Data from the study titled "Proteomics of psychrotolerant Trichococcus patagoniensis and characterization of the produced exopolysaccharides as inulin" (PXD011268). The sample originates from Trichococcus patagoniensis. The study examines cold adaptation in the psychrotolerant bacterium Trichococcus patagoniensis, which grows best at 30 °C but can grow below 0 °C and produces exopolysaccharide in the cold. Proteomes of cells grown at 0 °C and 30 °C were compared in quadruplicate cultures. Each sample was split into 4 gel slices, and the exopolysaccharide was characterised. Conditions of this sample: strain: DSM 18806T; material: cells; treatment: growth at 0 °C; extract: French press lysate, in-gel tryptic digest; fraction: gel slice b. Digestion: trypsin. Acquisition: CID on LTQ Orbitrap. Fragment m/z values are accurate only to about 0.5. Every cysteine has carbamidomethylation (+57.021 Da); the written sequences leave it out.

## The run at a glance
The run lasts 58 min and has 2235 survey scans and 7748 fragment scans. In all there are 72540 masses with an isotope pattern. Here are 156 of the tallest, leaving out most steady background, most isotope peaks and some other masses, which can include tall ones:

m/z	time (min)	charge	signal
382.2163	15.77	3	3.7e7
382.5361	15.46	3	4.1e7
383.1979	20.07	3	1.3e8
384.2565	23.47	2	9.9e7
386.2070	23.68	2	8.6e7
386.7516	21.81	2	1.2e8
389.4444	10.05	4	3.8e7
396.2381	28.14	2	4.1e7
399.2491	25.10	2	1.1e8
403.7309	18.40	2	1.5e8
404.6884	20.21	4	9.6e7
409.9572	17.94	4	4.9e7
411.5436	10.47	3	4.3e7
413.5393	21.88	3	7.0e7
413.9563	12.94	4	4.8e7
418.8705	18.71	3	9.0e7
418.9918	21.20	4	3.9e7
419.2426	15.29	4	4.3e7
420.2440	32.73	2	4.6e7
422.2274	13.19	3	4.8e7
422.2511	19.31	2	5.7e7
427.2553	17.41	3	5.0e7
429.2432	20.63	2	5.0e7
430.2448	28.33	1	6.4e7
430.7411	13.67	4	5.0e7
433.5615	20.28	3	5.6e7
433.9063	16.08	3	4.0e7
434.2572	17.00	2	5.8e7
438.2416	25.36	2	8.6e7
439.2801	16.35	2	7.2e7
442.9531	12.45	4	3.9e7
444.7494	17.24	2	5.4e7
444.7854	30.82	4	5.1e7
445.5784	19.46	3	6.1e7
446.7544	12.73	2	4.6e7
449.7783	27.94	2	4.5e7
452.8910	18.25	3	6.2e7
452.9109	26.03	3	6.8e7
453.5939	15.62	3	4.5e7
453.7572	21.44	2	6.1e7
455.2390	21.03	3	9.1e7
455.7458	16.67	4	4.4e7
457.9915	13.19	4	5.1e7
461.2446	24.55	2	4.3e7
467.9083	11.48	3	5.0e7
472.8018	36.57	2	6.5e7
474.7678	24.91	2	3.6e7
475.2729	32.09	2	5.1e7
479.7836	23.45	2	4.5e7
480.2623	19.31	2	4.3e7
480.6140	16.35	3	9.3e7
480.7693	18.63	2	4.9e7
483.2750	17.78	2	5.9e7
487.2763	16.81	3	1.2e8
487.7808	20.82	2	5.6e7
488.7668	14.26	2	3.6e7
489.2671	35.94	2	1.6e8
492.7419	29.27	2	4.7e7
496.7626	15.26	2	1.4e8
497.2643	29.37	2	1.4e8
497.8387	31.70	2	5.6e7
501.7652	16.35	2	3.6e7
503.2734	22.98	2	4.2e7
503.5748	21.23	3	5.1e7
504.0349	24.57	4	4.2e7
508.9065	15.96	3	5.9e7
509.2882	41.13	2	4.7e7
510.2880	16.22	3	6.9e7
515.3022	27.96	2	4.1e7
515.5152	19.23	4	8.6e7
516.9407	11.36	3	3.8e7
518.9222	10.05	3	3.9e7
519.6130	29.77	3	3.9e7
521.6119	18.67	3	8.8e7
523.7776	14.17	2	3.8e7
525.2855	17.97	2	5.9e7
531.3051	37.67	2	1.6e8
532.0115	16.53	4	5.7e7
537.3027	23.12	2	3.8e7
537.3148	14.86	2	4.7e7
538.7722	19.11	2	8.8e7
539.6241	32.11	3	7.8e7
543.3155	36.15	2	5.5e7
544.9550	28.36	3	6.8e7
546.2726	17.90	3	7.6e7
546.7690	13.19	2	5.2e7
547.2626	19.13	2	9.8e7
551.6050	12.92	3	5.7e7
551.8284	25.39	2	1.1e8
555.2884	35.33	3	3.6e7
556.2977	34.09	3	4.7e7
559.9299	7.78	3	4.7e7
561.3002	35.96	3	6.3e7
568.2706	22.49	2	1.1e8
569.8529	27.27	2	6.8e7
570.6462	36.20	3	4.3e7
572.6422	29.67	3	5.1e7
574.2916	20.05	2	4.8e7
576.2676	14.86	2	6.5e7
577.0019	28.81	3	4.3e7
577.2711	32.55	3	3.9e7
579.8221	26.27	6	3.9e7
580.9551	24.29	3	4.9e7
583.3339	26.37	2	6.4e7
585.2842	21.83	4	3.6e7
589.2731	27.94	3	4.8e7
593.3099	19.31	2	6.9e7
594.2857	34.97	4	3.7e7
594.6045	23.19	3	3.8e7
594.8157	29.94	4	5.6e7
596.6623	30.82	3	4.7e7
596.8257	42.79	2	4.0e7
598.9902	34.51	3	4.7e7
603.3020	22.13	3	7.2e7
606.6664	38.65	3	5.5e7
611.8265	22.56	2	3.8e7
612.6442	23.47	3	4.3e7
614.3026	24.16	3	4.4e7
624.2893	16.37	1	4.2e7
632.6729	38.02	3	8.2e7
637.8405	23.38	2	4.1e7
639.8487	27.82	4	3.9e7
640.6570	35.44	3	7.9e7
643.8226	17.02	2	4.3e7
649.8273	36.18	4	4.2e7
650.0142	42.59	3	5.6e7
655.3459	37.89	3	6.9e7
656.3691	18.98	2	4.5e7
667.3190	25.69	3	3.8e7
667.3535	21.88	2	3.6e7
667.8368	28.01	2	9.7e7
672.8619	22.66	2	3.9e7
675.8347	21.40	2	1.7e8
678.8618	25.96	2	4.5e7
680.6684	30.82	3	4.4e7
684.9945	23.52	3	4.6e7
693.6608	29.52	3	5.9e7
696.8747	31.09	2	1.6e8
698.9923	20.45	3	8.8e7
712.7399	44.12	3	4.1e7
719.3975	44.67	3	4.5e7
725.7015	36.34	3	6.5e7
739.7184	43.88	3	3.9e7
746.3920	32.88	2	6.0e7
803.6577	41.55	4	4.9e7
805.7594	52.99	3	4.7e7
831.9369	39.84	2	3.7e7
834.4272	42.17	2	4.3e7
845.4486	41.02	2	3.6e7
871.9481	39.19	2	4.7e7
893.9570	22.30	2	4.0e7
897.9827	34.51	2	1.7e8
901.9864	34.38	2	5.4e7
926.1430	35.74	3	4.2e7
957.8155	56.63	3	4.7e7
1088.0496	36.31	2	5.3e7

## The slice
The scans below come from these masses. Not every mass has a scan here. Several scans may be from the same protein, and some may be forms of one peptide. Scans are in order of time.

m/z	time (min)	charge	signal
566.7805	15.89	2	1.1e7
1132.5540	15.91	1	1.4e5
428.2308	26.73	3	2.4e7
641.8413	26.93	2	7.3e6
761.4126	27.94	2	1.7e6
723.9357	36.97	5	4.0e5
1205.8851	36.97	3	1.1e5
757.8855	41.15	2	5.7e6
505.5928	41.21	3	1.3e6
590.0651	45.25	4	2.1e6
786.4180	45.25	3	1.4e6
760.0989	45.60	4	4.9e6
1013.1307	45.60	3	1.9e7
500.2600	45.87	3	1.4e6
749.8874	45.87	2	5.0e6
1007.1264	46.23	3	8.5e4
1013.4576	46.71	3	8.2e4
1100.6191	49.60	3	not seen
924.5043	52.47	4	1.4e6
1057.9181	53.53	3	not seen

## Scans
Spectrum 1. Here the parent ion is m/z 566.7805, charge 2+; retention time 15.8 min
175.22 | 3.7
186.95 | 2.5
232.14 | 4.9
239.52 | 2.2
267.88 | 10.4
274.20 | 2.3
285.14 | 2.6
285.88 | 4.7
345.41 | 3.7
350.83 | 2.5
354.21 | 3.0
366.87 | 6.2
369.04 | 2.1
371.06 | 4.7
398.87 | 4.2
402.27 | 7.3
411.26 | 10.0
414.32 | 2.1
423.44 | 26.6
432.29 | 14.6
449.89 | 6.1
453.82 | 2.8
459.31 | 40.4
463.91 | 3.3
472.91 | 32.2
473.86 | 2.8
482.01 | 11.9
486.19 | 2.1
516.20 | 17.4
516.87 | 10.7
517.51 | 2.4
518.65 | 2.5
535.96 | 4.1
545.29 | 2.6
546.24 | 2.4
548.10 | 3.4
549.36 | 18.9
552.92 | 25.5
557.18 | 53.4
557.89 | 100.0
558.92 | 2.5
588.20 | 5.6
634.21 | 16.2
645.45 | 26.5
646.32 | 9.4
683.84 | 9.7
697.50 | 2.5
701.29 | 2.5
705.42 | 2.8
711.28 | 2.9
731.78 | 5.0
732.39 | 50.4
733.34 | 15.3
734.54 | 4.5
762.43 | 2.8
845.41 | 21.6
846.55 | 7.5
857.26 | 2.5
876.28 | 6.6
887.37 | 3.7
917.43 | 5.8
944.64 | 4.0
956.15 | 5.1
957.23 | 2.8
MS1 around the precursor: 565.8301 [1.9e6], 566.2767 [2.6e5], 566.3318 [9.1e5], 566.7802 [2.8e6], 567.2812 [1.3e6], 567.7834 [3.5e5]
Identified fragments: 175.22 is y1 +R, 232.14 is y2 +G, 432.29 is y4 +SL, 634.21 is y6 +AM, 705.42 is y7 +A, 762.43 is y8 +G, 876.28 is y9 +N, 371.06 is b3 +QQN, 701.29 is b7, 545.29 is y5-H2O, 411.26 is b4-NH3, 482.01 is b5-NH3, 557.89 is p-H2O^2
Plausible peptides:
#1 QQNGAAMSLGR 99%
Protein: Formate acetyltransferase (C8U37_10827, A0A2T5IKY9)

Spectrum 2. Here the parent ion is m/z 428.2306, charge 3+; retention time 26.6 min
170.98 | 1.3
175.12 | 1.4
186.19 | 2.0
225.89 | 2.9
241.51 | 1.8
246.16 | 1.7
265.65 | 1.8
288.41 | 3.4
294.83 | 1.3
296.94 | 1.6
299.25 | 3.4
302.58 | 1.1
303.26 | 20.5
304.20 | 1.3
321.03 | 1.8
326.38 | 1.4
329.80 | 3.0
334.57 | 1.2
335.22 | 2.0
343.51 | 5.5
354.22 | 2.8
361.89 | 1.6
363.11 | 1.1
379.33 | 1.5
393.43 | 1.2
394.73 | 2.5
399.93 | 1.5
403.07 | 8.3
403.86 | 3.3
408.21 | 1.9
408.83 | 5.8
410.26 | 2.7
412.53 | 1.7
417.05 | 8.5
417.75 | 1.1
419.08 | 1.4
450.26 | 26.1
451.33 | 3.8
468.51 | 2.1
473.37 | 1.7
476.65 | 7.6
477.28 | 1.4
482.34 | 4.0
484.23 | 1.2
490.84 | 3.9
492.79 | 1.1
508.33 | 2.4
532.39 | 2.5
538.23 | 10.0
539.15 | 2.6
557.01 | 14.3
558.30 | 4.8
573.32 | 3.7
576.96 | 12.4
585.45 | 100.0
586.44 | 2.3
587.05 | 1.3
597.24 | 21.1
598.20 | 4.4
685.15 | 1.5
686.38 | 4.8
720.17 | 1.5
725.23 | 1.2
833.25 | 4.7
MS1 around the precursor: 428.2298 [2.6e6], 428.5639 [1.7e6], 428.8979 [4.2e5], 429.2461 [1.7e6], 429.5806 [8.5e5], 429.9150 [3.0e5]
Identified fragments: 303.26 is y3 +GAR, 450.26 is y4 +F, 597.24 is y5 +F, 557.01 is y9^2, 585.45 is y10^2 +G, 558.30 is b5, 686.38 is b6 +Q, 417.05 is b7^2 +F, 490.84 is b8^2 +F, 576.96 is y10-NH3^2, 410.26 is b4-NH3, 451.33 is y4 iso1, 598.20 is y5 iso1
Plausible peptides:
#1 IGKQMQFFGAR 99%
Protein: Formate acetyltransferase (C8U37_10827, A0A2T5IKY9)

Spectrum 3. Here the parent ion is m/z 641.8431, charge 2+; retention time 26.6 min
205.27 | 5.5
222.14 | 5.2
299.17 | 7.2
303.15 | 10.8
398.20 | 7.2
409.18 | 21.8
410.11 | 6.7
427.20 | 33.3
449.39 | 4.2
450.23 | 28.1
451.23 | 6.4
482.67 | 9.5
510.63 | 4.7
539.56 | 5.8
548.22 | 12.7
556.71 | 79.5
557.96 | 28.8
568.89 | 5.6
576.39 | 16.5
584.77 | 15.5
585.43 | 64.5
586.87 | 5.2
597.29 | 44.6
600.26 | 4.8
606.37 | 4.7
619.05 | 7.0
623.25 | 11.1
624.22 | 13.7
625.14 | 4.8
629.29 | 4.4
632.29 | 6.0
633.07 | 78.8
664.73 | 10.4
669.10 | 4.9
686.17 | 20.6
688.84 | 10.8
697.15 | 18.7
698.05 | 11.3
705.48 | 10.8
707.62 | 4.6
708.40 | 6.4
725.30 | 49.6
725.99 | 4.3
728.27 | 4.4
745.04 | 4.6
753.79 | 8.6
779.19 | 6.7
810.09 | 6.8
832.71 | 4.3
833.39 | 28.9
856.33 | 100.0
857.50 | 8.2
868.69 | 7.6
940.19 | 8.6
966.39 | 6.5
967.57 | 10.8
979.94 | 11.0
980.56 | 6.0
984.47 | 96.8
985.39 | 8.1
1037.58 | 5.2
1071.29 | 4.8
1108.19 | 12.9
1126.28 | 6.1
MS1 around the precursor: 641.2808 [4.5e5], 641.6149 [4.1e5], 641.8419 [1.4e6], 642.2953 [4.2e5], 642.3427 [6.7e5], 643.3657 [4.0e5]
The same neutral mass as scan 2, in a different charge state and at about the same time. Shared peaks include scan 2's b6, y3, y4, y5, y9^2 and y10^2.
Identified fragments: 303.15 is y3 +GAR, 450.23 is y4 +F, 597.29 is y5 +F, 725.30 is y6 +Q, 856.33 is y7 +M, 984.47 is y8 +Q, 556.71 is y9^2 +K, 585.43 is y10^2 +G, 299.17 is b3 +IGK, 427.20 is b4 +Q, 686.17 is b6 +MQ, 833.39 is b7 +F, 980.56 is b8 +F, 1037.58 is b9 +G, 966.39 is y8-H2O, 409.18 is b4-H2O, 633.07 is p-H2O^2, 451.23 is y4 iso1, 857.50 is y7 iso1, 985.39 is y8 iso1
Plausible peptides:
#1 IGKQMQFFGAR 99%
Protein: Formate acetyltransferase (C8U37_10827, A0A2T5IKY9)

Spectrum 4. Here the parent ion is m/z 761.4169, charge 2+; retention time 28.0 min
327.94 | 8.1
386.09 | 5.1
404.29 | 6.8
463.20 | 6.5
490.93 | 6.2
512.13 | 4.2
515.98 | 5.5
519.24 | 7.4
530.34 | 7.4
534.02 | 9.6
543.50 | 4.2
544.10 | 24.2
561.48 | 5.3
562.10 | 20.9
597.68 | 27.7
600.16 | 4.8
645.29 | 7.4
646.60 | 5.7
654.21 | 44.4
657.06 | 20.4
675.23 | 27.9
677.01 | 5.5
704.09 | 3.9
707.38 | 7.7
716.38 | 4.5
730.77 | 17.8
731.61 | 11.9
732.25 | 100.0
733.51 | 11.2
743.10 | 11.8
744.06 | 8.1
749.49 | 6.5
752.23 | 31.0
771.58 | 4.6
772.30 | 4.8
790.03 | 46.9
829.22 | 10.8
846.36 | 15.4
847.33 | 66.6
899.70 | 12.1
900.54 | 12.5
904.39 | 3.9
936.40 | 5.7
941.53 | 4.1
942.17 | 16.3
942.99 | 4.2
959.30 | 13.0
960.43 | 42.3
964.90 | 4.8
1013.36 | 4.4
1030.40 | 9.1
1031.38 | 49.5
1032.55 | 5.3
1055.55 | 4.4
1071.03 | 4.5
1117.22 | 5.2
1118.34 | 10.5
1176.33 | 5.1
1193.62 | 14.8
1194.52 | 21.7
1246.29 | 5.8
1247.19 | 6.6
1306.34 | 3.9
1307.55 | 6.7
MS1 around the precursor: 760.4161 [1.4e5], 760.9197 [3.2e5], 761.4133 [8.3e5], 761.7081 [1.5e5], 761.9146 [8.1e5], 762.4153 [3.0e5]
Identified fragments: 519.24 is y4, 732.25 is y7 +GGV, 847.33 is y8 +N[Deamidated], 960.43 is y9 +I, 1031.38 is y10 +A, 1194.52 is y11 +Y, 597.68 is y11^2, 1307.55 is y12 +L, 654.21 is y12^2, 327.94 is b3 +TLL, 562.10 is b5 +YA, 904.39 is b9, 1118.34 is b11 +VD, 386.09 is y3-H2O, 600.16 is y5-H2O, 1013.36 is y10-H2O, 544.10 is b5-H2O, 772.30 is b7-H2O, 463.20 is a4, 675.23 is y6 or b6, 829.22 is y8-H2O or b8-H2O, 752.23 is p-H2O^2, 1032.55 is y10 iso1
Plausible peptides:
#1 TLLYAIN[Deamidated]GGVDEKK 85%
Protein: Formate acetyltransferase (C8U37_10827, A0A2T5IKY9)

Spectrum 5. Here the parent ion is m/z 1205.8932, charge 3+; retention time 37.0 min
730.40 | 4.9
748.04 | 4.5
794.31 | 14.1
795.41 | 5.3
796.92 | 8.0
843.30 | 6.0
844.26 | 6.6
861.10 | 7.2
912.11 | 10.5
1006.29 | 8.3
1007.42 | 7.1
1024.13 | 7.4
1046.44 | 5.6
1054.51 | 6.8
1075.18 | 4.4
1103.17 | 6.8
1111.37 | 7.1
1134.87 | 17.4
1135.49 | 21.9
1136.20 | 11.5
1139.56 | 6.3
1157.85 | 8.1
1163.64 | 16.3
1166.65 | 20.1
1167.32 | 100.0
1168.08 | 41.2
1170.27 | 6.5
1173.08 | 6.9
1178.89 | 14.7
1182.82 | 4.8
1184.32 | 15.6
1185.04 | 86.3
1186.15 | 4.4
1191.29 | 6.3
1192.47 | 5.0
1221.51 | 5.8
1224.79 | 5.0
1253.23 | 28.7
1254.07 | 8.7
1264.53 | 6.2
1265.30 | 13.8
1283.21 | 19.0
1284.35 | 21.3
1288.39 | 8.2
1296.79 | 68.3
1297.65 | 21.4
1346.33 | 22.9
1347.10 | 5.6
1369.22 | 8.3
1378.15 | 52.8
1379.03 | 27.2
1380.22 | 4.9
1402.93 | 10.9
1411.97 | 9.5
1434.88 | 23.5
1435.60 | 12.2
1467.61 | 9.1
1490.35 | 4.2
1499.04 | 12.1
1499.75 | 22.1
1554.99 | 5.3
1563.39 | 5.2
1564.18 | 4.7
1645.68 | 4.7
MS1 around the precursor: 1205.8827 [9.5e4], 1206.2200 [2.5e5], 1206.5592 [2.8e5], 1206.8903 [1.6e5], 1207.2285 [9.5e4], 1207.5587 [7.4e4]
Identified fragments: 794.31 is y7, 796.92 is y15^2, 912.11 is y17^2 +TE, 1054.51 is y19^2 +WV, 1253.23 is y23^2, 1296.79 is y24^2 +S, 1378.15 is y25^2 +Y, 1434.88 is y26^2 +L, 1499.04 is y27^2 +E, 748.04 is b6, 1024.13 is b8 +LY, 1111.37 is b9 +S, 1283.21 is b11 +GD, 1411.97 is b25^2, 1157.85 is y21-H2O^2, 1265.30 is b11-H2O, 1167.32 is y21^2 or b21-H2O^2, 795.41 is y7 iso1
Plausible peptides:
#1 TPEYQELYSGDPQWVTESIAGM[Oxidation]AHDGRSM[Oxidation]VTK 90%
Protein: Formate acetyltransferase (C8U37_10827, A0A2T5IKY9)

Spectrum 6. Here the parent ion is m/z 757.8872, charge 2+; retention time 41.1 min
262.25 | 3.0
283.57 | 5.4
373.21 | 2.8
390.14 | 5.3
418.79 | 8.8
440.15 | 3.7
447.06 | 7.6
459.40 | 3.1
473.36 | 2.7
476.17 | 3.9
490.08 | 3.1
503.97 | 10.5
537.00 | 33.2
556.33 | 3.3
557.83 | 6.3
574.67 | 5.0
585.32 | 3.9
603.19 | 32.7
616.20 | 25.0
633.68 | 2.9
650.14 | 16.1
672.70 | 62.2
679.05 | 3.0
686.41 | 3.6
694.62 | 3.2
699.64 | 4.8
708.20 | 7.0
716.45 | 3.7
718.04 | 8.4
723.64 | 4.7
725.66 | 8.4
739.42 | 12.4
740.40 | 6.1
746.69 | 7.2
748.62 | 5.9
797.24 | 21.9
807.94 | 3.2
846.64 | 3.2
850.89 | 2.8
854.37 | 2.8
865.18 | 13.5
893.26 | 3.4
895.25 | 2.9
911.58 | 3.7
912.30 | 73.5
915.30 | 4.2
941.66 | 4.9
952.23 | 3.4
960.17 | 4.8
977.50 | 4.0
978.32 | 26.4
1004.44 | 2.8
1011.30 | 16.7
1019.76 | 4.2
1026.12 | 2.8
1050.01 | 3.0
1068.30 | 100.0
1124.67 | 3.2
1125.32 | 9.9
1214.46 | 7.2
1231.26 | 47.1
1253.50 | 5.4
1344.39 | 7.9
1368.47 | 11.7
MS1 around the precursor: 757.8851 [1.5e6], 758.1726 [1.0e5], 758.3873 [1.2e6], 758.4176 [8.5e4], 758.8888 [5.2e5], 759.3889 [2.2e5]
Identified fragments: 537.00 is y4, 650.14 is y5 +L, 797.24 is y6 +F, 912.30 is y7 +D, 1011.30 is y8 +V, 1068.30 is y9 +G, 1231.26 is y10 +Y, 616.20 is y10^2, 1344.39 is y11 +L, 672.70 is y11^2, 708.20 is y12^2 +A, 447.06 is b4, 503.97 is b5 +G, 603.19 is b6 +V, 718.04 is b7 +D, 865.18 is b8 +F, 978.32 is b9 +L, 1125.32 is b10 +M[Oxidation], 1253.50 is b11 +Q, 1368.47 is b12 +D, 895.25 is y7-NH3, 476.17 is a5
Plausible peptides:
#1 VALYGVDFLM[Oxidation]QDK 99%
Protein: Formate acetyltransferase (C8U37_10827, A0A2T5IKY9)

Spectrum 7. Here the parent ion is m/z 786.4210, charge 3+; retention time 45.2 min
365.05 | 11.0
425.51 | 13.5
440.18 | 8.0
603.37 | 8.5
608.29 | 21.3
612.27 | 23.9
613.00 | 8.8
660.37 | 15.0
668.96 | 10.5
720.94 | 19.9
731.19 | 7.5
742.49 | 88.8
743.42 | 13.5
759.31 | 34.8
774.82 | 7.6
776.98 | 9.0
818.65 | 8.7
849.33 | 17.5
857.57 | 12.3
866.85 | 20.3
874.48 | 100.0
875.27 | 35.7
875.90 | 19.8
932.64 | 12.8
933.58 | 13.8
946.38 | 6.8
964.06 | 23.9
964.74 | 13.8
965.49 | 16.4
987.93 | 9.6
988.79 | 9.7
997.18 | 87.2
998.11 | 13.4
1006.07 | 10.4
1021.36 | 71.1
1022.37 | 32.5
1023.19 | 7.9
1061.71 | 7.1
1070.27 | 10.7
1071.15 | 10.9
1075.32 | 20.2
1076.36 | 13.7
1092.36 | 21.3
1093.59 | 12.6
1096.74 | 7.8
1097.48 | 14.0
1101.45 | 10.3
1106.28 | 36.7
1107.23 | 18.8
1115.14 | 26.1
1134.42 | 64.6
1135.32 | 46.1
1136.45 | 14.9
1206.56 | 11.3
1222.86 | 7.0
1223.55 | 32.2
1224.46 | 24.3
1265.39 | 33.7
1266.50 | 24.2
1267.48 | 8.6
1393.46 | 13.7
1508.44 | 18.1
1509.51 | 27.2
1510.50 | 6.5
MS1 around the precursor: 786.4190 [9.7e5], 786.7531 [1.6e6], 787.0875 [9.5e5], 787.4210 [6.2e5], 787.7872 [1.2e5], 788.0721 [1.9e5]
Identified fragments: 365.05 is y3 +FAK, 608.29 is y5 +NE, 1092.36 is y9, 1223.55 is y10 +M, 612.27 is y10^2, 668.96 is y11^2 +L, 742.49 is y12^2 +F, 1101.45 is y19^2, 440.18 is b4, 759.31 is b7 +YGV, 874.48 is b8 +D, 1021.36 is b9 +F, 1134.42 is b10 +L, 1265.39 is b11 +M, 1393.46 is b12 +Q, 1508.44 is b13 +D, 818.65 is b14^2 +K, 875.90 is b15^2 +L, 932.64 is b16^2 +N, 997.18 is b17^2 +E, 1070.27 is b18^2 +F, 1106.28 is b19^2 +A, 946.38 is y8-H2O, 1075.32 is y9-NH3, 987.93 is b17-H2O^2, 1096.74 is b19-H2O^2, 731.19 is a7, 603.37 is b5 or y10-H2O^2, 660.37 is b6 or y11-NH3^2, 849.33 is y7 or y14^2, 1022.37 is b9 iso1, 1076.36 is y9-NH3 iso1, 1135.32 is b10 iso1, 1224.46 is y10 iso1, 1266.50 is b11 iso1
Plausible peptides:
#1 RVALYGVDFLMQDKLNEFAK 99%
Protein: Formate acetyltransferase (C8U37_10827, A0A2T5IKY9)

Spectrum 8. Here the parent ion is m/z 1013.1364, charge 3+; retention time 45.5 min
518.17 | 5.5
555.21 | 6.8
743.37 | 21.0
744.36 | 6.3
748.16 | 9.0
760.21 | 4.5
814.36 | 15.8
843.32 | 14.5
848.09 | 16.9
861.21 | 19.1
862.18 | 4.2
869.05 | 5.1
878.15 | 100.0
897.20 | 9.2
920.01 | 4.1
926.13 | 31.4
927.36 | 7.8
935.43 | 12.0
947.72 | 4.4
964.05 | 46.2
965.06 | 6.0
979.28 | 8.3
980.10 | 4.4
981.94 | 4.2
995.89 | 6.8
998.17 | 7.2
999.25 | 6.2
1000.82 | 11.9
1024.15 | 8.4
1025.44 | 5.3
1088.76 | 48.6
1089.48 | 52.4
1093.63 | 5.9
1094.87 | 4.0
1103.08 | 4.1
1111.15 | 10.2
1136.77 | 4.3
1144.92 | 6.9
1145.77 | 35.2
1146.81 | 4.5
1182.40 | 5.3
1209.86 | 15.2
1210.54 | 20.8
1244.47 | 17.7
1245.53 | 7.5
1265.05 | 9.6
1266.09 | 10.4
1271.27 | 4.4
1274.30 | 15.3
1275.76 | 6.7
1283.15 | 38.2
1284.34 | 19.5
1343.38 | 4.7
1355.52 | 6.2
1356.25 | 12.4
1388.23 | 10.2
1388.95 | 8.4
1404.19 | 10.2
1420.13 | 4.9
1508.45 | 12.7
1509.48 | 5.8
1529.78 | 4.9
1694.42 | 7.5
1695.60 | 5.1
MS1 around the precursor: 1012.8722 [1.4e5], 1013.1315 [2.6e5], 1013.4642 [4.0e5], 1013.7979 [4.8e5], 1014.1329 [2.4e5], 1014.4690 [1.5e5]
Compared with scan 5, the neutral mass is about 578.27 Da lighter. Recurring here: scan 5's b6, b8, b9 and b11. Shifted by that mass, divided by the ion's charge: scan 5's y23^2 to 964.05 (y18^2 here), y25^2 to 1089.48 (y20^2 here), y26^2 to 1145.77 (y21^2 here).
Identified fragments: 555.21 is y5, 743.37 is y7 +GM, 814.36 is y8 +A, 1244.47 is y12, 1343.38 is y13 +V, 878.15 is y16^2 +PQW, 935.43 is y17^2 +D, 964.05 is y18^2 +G, 1089.48 is y20^2 +YS, 1145.77 is y21^2 +L, 1210.54 is y22^2 +E, 1274.30 is y23^2 +Q, 1355.52 is y24^2 +Y, 1420.13 is y25^2 +E, 979.28 is y26^3 +P, 748.16 is b6, 861.21 is b7 +L, 1024.15 is b8 +Y, 1111.15 is b9 +S, 1283.15 is b11 +GD, 1508.45 is b13 +PQ, 1694.42 is b14 +W, 848.09 is b14^2, 897.20 is b15^2 +V, 947.72 is b16^2 +T, 1265.05 is y23-H2O^2, 843.32 is b7-H2O, 744.36 is y7 iso1, 862.18 is b7 iso1, 1245.53 is y12 iso1, 1284.34 is b11 iso1, 1509.48 is b13 iso1, 1695.60 is b14 iso1
Plausible peptides:
#1 TPEYQELYSGDPQWVTESIAGMAHDGR 99%
Protein: Formate acetyltransferase (C8U37_10827, A0A2T5IKY9)

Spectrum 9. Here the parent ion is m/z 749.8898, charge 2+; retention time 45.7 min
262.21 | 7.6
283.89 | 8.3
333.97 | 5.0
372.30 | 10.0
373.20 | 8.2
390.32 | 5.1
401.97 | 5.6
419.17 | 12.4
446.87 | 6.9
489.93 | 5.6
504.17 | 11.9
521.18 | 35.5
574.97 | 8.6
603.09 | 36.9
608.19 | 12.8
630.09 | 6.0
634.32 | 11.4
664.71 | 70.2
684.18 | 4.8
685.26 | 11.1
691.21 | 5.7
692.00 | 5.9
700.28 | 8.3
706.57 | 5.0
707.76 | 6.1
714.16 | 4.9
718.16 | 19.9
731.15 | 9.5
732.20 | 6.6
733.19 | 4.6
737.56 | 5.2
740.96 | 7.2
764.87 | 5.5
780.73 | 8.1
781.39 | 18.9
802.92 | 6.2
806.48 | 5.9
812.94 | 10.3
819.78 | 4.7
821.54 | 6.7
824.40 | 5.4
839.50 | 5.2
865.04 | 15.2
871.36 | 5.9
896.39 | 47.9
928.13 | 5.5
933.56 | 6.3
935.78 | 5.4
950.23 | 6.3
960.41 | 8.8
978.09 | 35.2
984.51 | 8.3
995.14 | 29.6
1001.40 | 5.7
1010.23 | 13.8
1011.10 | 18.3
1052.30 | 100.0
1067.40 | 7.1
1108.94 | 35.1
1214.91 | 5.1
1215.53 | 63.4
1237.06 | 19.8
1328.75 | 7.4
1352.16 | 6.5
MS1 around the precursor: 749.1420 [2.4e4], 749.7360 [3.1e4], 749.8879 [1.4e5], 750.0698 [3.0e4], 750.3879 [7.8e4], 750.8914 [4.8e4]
Against scan 6, the neutral mass is about 15.99 Da lighter. The peaks in common include scan 6's b5, b6 and b7. Shifted by that mass: scan 6's y4 to 521.18, y5 to 634.32, y6 to 781.39, y7 to 896.39, y8 to 995.14.
Identified fragments: 262.21 is y2 +DK, 521.18 is y4 +MQ, 634.32 is y5 +L, 781.39 is y6 +F, 896.39 is y7 +D, 995.14 is y8 +V, 1052.30 is y9 +G, 1215.53 is y10 +Y, 608.19 is y10^2, 664.71 is y11^2 +L, 283.89 is b3 +VAL, 504.17 is b5 +YG, 603.09 is b6 +V, 718.16 is b7 +D, 960.41 is b9-H2O, 419.17 is a4, 700.28 is b7-H2O or y12^2, 740.96 is p-H2O^2
Plausible peptides:
#1 VALYGVDFLMQDK 99%
Protein: Formate acetyltransferase (C8U37_10827, A0A2T5IKY9)

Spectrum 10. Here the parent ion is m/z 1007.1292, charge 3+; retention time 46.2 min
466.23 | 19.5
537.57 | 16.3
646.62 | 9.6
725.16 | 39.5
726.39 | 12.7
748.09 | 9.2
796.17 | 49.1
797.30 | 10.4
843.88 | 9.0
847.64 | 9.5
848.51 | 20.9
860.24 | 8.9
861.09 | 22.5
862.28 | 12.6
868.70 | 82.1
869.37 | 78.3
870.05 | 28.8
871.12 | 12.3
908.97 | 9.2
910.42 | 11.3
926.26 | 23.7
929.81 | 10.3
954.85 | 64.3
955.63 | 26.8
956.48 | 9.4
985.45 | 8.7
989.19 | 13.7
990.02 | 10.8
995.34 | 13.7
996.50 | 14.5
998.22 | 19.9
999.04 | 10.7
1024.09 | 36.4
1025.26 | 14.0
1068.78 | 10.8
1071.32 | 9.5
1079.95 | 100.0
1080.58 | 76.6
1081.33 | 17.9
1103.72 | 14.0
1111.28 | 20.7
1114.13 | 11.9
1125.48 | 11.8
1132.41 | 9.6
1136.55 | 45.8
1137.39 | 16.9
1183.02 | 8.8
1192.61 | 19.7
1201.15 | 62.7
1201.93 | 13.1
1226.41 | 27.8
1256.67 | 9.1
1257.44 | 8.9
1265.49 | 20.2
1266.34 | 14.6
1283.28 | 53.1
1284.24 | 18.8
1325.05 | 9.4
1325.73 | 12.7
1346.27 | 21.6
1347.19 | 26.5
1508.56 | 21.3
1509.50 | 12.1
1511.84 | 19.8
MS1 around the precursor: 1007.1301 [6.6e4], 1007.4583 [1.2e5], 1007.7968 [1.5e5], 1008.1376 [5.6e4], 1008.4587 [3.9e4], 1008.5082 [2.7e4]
Relative to scan 8, the neutral mass is about 18.02 Da lighter. Recurring here: that scan's b6, b7, b8, b9, b11, b13 and b14^2. Shifted by that mass, divided by the ion's charge: that scan's y7 to 725.16, y8 to 796.17, y12 to 1226.41, y16^2 to 868.70, y17^2 to 926.26.
Identified fragments: 466.23 is y4, 725.16 is y7 +GMA, 796.17 is y8 +A, 996.50 is y10 +SI, 1125.48 is y11 +E, 1226.41 is y12 +T, 868.70 is y16^2, 926.26 is y17^2 +D, 954.85 is y18^2 +G, 998.22 is y19^2 +S, 1079.95 is y20^2 +Y, 1136.55 is y21^2 +L, 1201.15 is y22^2 +E, 843.88 is y23^3 +Q, 748.09 is b6, 861.09 is b7 +L, 1024.09 is b8 +Y, 1111.28 is b9 +S, 1283.28 is b11 +GD, 1508.56 is b13 +PQ, 847.64 is b14^2 +W, 1265.49 is y23^2 or b11-H2O, 1346.27 is b24^2 or y24^2, 797.30 is y8 iso1, 862.28 is b7 iso1, 1025.26 is b8 iso1, 1284.24 is b11 iso1, 1509.50 is b13 iso1
Plausible peptides:
#1 TPEYQELYSGDPQWVTESIAGMAHD[Dehydrated]GR 80%
Protein: Formate acetyltransferase (C8U37_10827, A0A2T5IKY9), if the peptide is right

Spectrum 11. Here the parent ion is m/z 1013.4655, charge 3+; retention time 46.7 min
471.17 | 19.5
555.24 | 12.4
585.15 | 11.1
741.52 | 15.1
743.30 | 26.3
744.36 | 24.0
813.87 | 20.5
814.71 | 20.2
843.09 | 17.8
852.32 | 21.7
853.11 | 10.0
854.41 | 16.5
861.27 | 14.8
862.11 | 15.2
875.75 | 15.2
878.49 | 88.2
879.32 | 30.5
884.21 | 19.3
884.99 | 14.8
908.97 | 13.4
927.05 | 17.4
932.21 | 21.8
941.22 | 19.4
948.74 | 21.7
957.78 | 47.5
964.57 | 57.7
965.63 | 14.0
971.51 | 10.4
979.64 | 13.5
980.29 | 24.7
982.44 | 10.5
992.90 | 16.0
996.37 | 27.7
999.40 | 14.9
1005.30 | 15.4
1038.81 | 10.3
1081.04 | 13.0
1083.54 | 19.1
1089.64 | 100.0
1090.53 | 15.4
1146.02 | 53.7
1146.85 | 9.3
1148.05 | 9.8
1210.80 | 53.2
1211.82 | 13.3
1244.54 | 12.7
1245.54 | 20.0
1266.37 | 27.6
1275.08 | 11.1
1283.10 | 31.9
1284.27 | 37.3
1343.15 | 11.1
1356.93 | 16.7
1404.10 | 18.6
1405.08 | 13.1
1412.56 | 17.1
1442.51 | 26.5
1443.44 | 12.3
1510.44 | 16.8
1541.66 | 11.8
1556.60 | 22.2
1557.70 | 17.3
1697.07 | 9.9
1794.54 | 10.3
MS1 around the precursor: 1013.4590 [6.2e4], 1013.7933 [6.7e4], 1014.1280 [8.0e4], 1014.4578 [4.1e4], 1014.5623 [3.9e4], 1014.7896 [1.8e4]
Compared with scan 8, this peptide measures about 0.99 Da heavier. Shared peaks include that scan's b11, y5, y7, y12, y16^2, y20^2, y21^2 and y22^2.
Identified fragments: 555.24 is y5, 743.30 is y7 +GM, 1244.54 is y12, 878.49 is y16^2, 964.57 is y18^2 +GD, 1089.64 is y20^2 +YS, 1146.02 is y21^2 +L, 1210.80 is y22^2 +E, 861.27 is b7, 1283.10 is b11, 1794.54 is b15, 948.74 is b16^2 +T, 1404.10 is b25^2, 1266.37 is b11-NH3, 996.37 is y10-H2O or a8
Plausible peptides:
#1 TPEYQELYSGDPQ[Deamidated]WVTESIAGMAHDGR 85%
Protein: Formate acetyltransferase (C8U37_10827, A0A2T5IKY9)

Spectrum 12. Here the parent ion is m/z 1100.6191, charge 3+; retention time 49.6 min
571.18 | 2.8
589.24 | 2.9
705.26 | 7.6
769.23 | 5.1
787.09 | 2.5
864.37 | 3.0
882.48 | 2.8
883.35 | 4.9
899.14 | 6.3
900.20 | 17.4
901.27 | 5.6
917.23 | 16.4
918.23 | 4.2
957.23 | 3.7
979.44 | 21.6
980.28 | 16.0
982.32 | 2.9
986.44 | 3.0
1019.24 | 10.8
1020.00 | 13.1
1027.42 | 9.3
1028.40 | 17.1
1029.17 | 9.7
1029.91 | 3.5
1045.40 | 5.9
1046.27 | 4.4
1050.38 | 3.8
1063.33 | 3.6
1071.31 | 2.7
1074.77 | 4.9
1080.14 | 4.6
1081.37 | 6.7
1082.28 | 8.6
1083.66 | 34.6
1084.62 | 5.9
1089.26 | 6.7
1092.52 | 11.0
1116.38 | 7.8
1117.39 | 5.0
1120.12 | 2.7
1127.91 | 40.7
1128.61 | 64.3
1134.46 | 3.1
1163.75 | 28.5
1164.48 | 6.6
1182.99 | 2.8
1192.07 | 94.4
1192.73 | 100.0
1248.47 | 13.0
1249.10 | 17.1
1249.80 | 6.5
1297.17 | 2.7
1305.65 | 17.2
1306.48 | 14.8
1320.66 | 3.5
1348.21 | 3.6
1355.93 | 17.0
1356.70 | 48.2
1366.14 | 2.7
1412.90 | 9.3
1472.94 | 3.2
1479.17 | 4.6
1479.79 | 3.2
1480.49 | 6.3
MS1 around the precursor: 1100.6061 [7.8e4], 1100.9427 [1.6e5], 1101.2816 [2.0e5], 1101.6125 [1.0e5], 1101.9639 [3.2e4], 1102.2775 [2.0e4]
Identified fragments: 705.26 is y6, 1320.66 is y11, 979.44 is y17^2, 1092.52 is y19^2 +PE, 1128.61 is y20^2 +A, 1163.75 is y21^2 +A, 1192.07 is y22^2 +G, 1249.10 is y23^2 +L, 1305.65 is y24^2 +N, 1356.70 is y25^2 +T, 1412.90 is y26^2 +L, 589.24 is b5, 1083.66 is b20^2, 1027.42 is b10-H2O, 1028.40 is b10-NH3
Plausible peptides:
#1 FLNTLTNLGAAPEPNLTVLWSTKLPEGFKK 90%
Protein: Formate acetyltransferase (C8U37_10827, A0A2T5IKY9)

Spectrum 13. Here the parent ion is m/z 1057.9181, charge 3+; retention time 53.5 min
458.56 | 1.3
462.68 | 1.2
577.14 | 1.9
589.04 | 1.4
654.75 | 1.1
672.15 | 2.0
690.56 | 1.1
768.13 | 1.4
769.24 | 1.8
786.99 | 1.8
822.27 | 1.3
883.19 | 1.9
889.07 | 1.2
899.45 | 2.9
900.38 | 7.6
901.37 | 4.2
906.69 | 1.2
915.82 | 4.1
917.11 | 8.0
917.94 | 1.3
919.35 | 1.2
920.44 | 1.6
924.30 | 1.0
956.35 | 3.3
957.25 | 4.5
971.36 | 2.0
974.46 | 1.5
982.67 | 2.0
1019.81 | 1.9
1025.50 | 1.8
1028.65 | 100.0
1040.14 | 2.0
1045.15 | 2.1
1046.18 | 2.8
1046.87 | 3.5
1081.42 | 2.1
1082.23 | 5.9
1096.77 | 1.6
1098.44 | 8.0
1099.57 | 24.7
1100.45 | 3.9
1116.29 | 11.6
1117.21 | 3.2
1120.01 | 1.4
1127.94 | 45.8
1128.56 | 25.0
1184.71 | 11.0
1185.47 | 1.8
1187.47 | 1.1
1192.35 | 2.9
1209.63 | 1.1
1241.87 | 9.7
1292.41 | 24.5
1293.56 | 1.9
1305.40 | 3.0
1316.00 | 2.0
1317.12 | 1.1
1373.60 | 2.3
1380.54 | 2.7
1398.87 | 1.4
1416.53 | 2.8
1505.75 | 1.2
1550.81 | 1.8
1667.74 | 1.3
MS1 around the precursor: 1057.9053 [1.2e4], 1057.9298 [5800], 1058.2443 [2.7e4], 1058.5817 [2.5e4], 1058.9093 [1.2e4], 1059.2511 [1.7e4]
Relative to scan 12, this peptide measures about 128.10 Da lighter. Moved by the same mass, divided by the ion's charge: that scan's y11 to 1192.35 (y10 here), y17^2 to 915.82 (y16^2 here), y19^2 to 1028.65 (y18^2 here), y21^2 to 1099.57 (y20^2 here), y22^2 to 1127.94 (y21^2 here).
Identified fragments: 1192.35 is y10, 1305.40 is y11 +L, 915.82 is y16^2, 1028.65 is y18^2 +PE, 1099.57 is y20^2 +AA, 1127.94 is y21^2 +G, 1184.71 is y22^2 +L, 1292.41 is y24^2 +TN, 917.11 is b8, 1045.15 is b10 +GA, 1116.29 is b11 +A, 900.38 is b8-NH3, 956.35 is b9-H2O, 957.25 is b9-NH3, 1098.44 is b11-H2O, 1241.87 is y23^2 or b23^2, 917.94 is b8 iso1, 1117.21 is b11 iso1
Plausible peptides:
#1 FLNTLTNLGAAPEPNLTVLWSTKLPEGFK 99%
Protein: Formate acetyltransferase (C8U37_10827, A0A2T5IKY9)

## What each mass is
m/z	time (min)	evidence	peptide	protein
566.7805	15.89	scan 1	QQNGAAMSLGR	Formate acetyltransferase (A0A2T5IKY9)
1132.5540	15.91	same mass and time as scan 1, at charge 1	QQNGAAMSLGR	Formate acetyltransferase (A0A2T5IKY9)
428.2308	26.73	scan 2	IGKQMQFFGAR	Formate acetyltransferase (A0A2T5IKY9)
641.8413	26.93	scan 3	IGKQMQFFGAR	Formate acetyltransferase (A0A2T5IKY9)
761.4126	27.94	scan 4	TLLYAIN[Deamidated]GGVDEKK	Formate acetyltransferase (A0A2T5IKY9)
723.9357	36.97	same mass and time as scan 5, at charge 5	TPEYQELYSGDPQWVTESIAGM[Oxidation]AHDGRSM[Oxidation]VTK	Formate acetyltransferase (A0A2T5IKY9)
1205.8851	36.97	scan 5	TPEYQELYSGDPQWVTESIAGM[Oxidation]AHDGRSM[Oxidation]VTK	Formate acetyltransferase (A0A2T5IKY9)
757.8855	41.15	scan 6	VALYGVDFLM[Oxidation]QDK	Formate acetyltransferase (A0A2T5IKY9)
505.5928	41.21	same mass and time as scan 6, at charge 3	VALYGVDFLM[Oxidation]QDK	Formate acetyltransferase (A0A2T5IKY9)
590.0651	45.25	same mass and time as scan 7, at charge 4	RVALYGVDFLMQDKLNEFAK	Formate acetyltransferase (A0A2T5IKY9)
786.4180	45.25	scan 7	RVALYGVDFLMQDKLNEFAK	Formate acetyltransferase (A0A2T5IKY9)
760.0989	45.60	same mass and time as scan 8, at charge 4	TPEYQELYSGDPQWVTESIAGMAHDGR	Formate acetyltransferase (A0A2T5IKY9)
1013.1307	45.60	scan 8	TPEYQELYSGDPQWVTESIAGMAHDGR	Formate acetyltransferase (A0A2T5IKY9)
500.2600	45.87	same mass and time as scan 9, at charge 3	VALYGVDFLMQDK	Formate acetyltransferase (A0A2T5IKY9)
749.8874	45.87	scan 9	VALYGVDFLMQDK	Formate acetyltransferase (A0A2T5IKY9)
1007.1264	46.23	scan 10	TPEYQELYSGDPQWVTESIAGMAHD[Dehydrated]GR (uncertain)	Formate acetyltransferase (A0A2T5IKY9), if the peptide is right
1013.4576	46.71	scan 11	TPEYQELYSGDPQ[Deamidated]WVTESIAGMAHDGR	Formate acetyltransferase (A0A2T5IKY9)
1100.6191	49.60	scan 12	FLNTLTNLGAAPEPNLTVLWSTKLPEGFKK	Formate acetyltransferase (A0A2T5IKY9)
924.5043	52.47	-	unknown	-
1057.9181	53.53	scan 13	FLNTLTNLGAAPEPNLTVLWSTKLPEGFK	Formate acetyltransferase (A0A2T5IKY9)

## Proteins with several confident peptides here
- Scans 1, 2, 3, 4, 5, 6, 7, 8, 9, 11, 12 and 13: 9 peptides of Formate acetyltransferase (C8U37_10827, A0A2T5IKY9). These scans cover residues 176-195, 257-267, 309-340, 345-374, 413-423 and 429-442 of its 742 residues. Scan 10 may belong here too.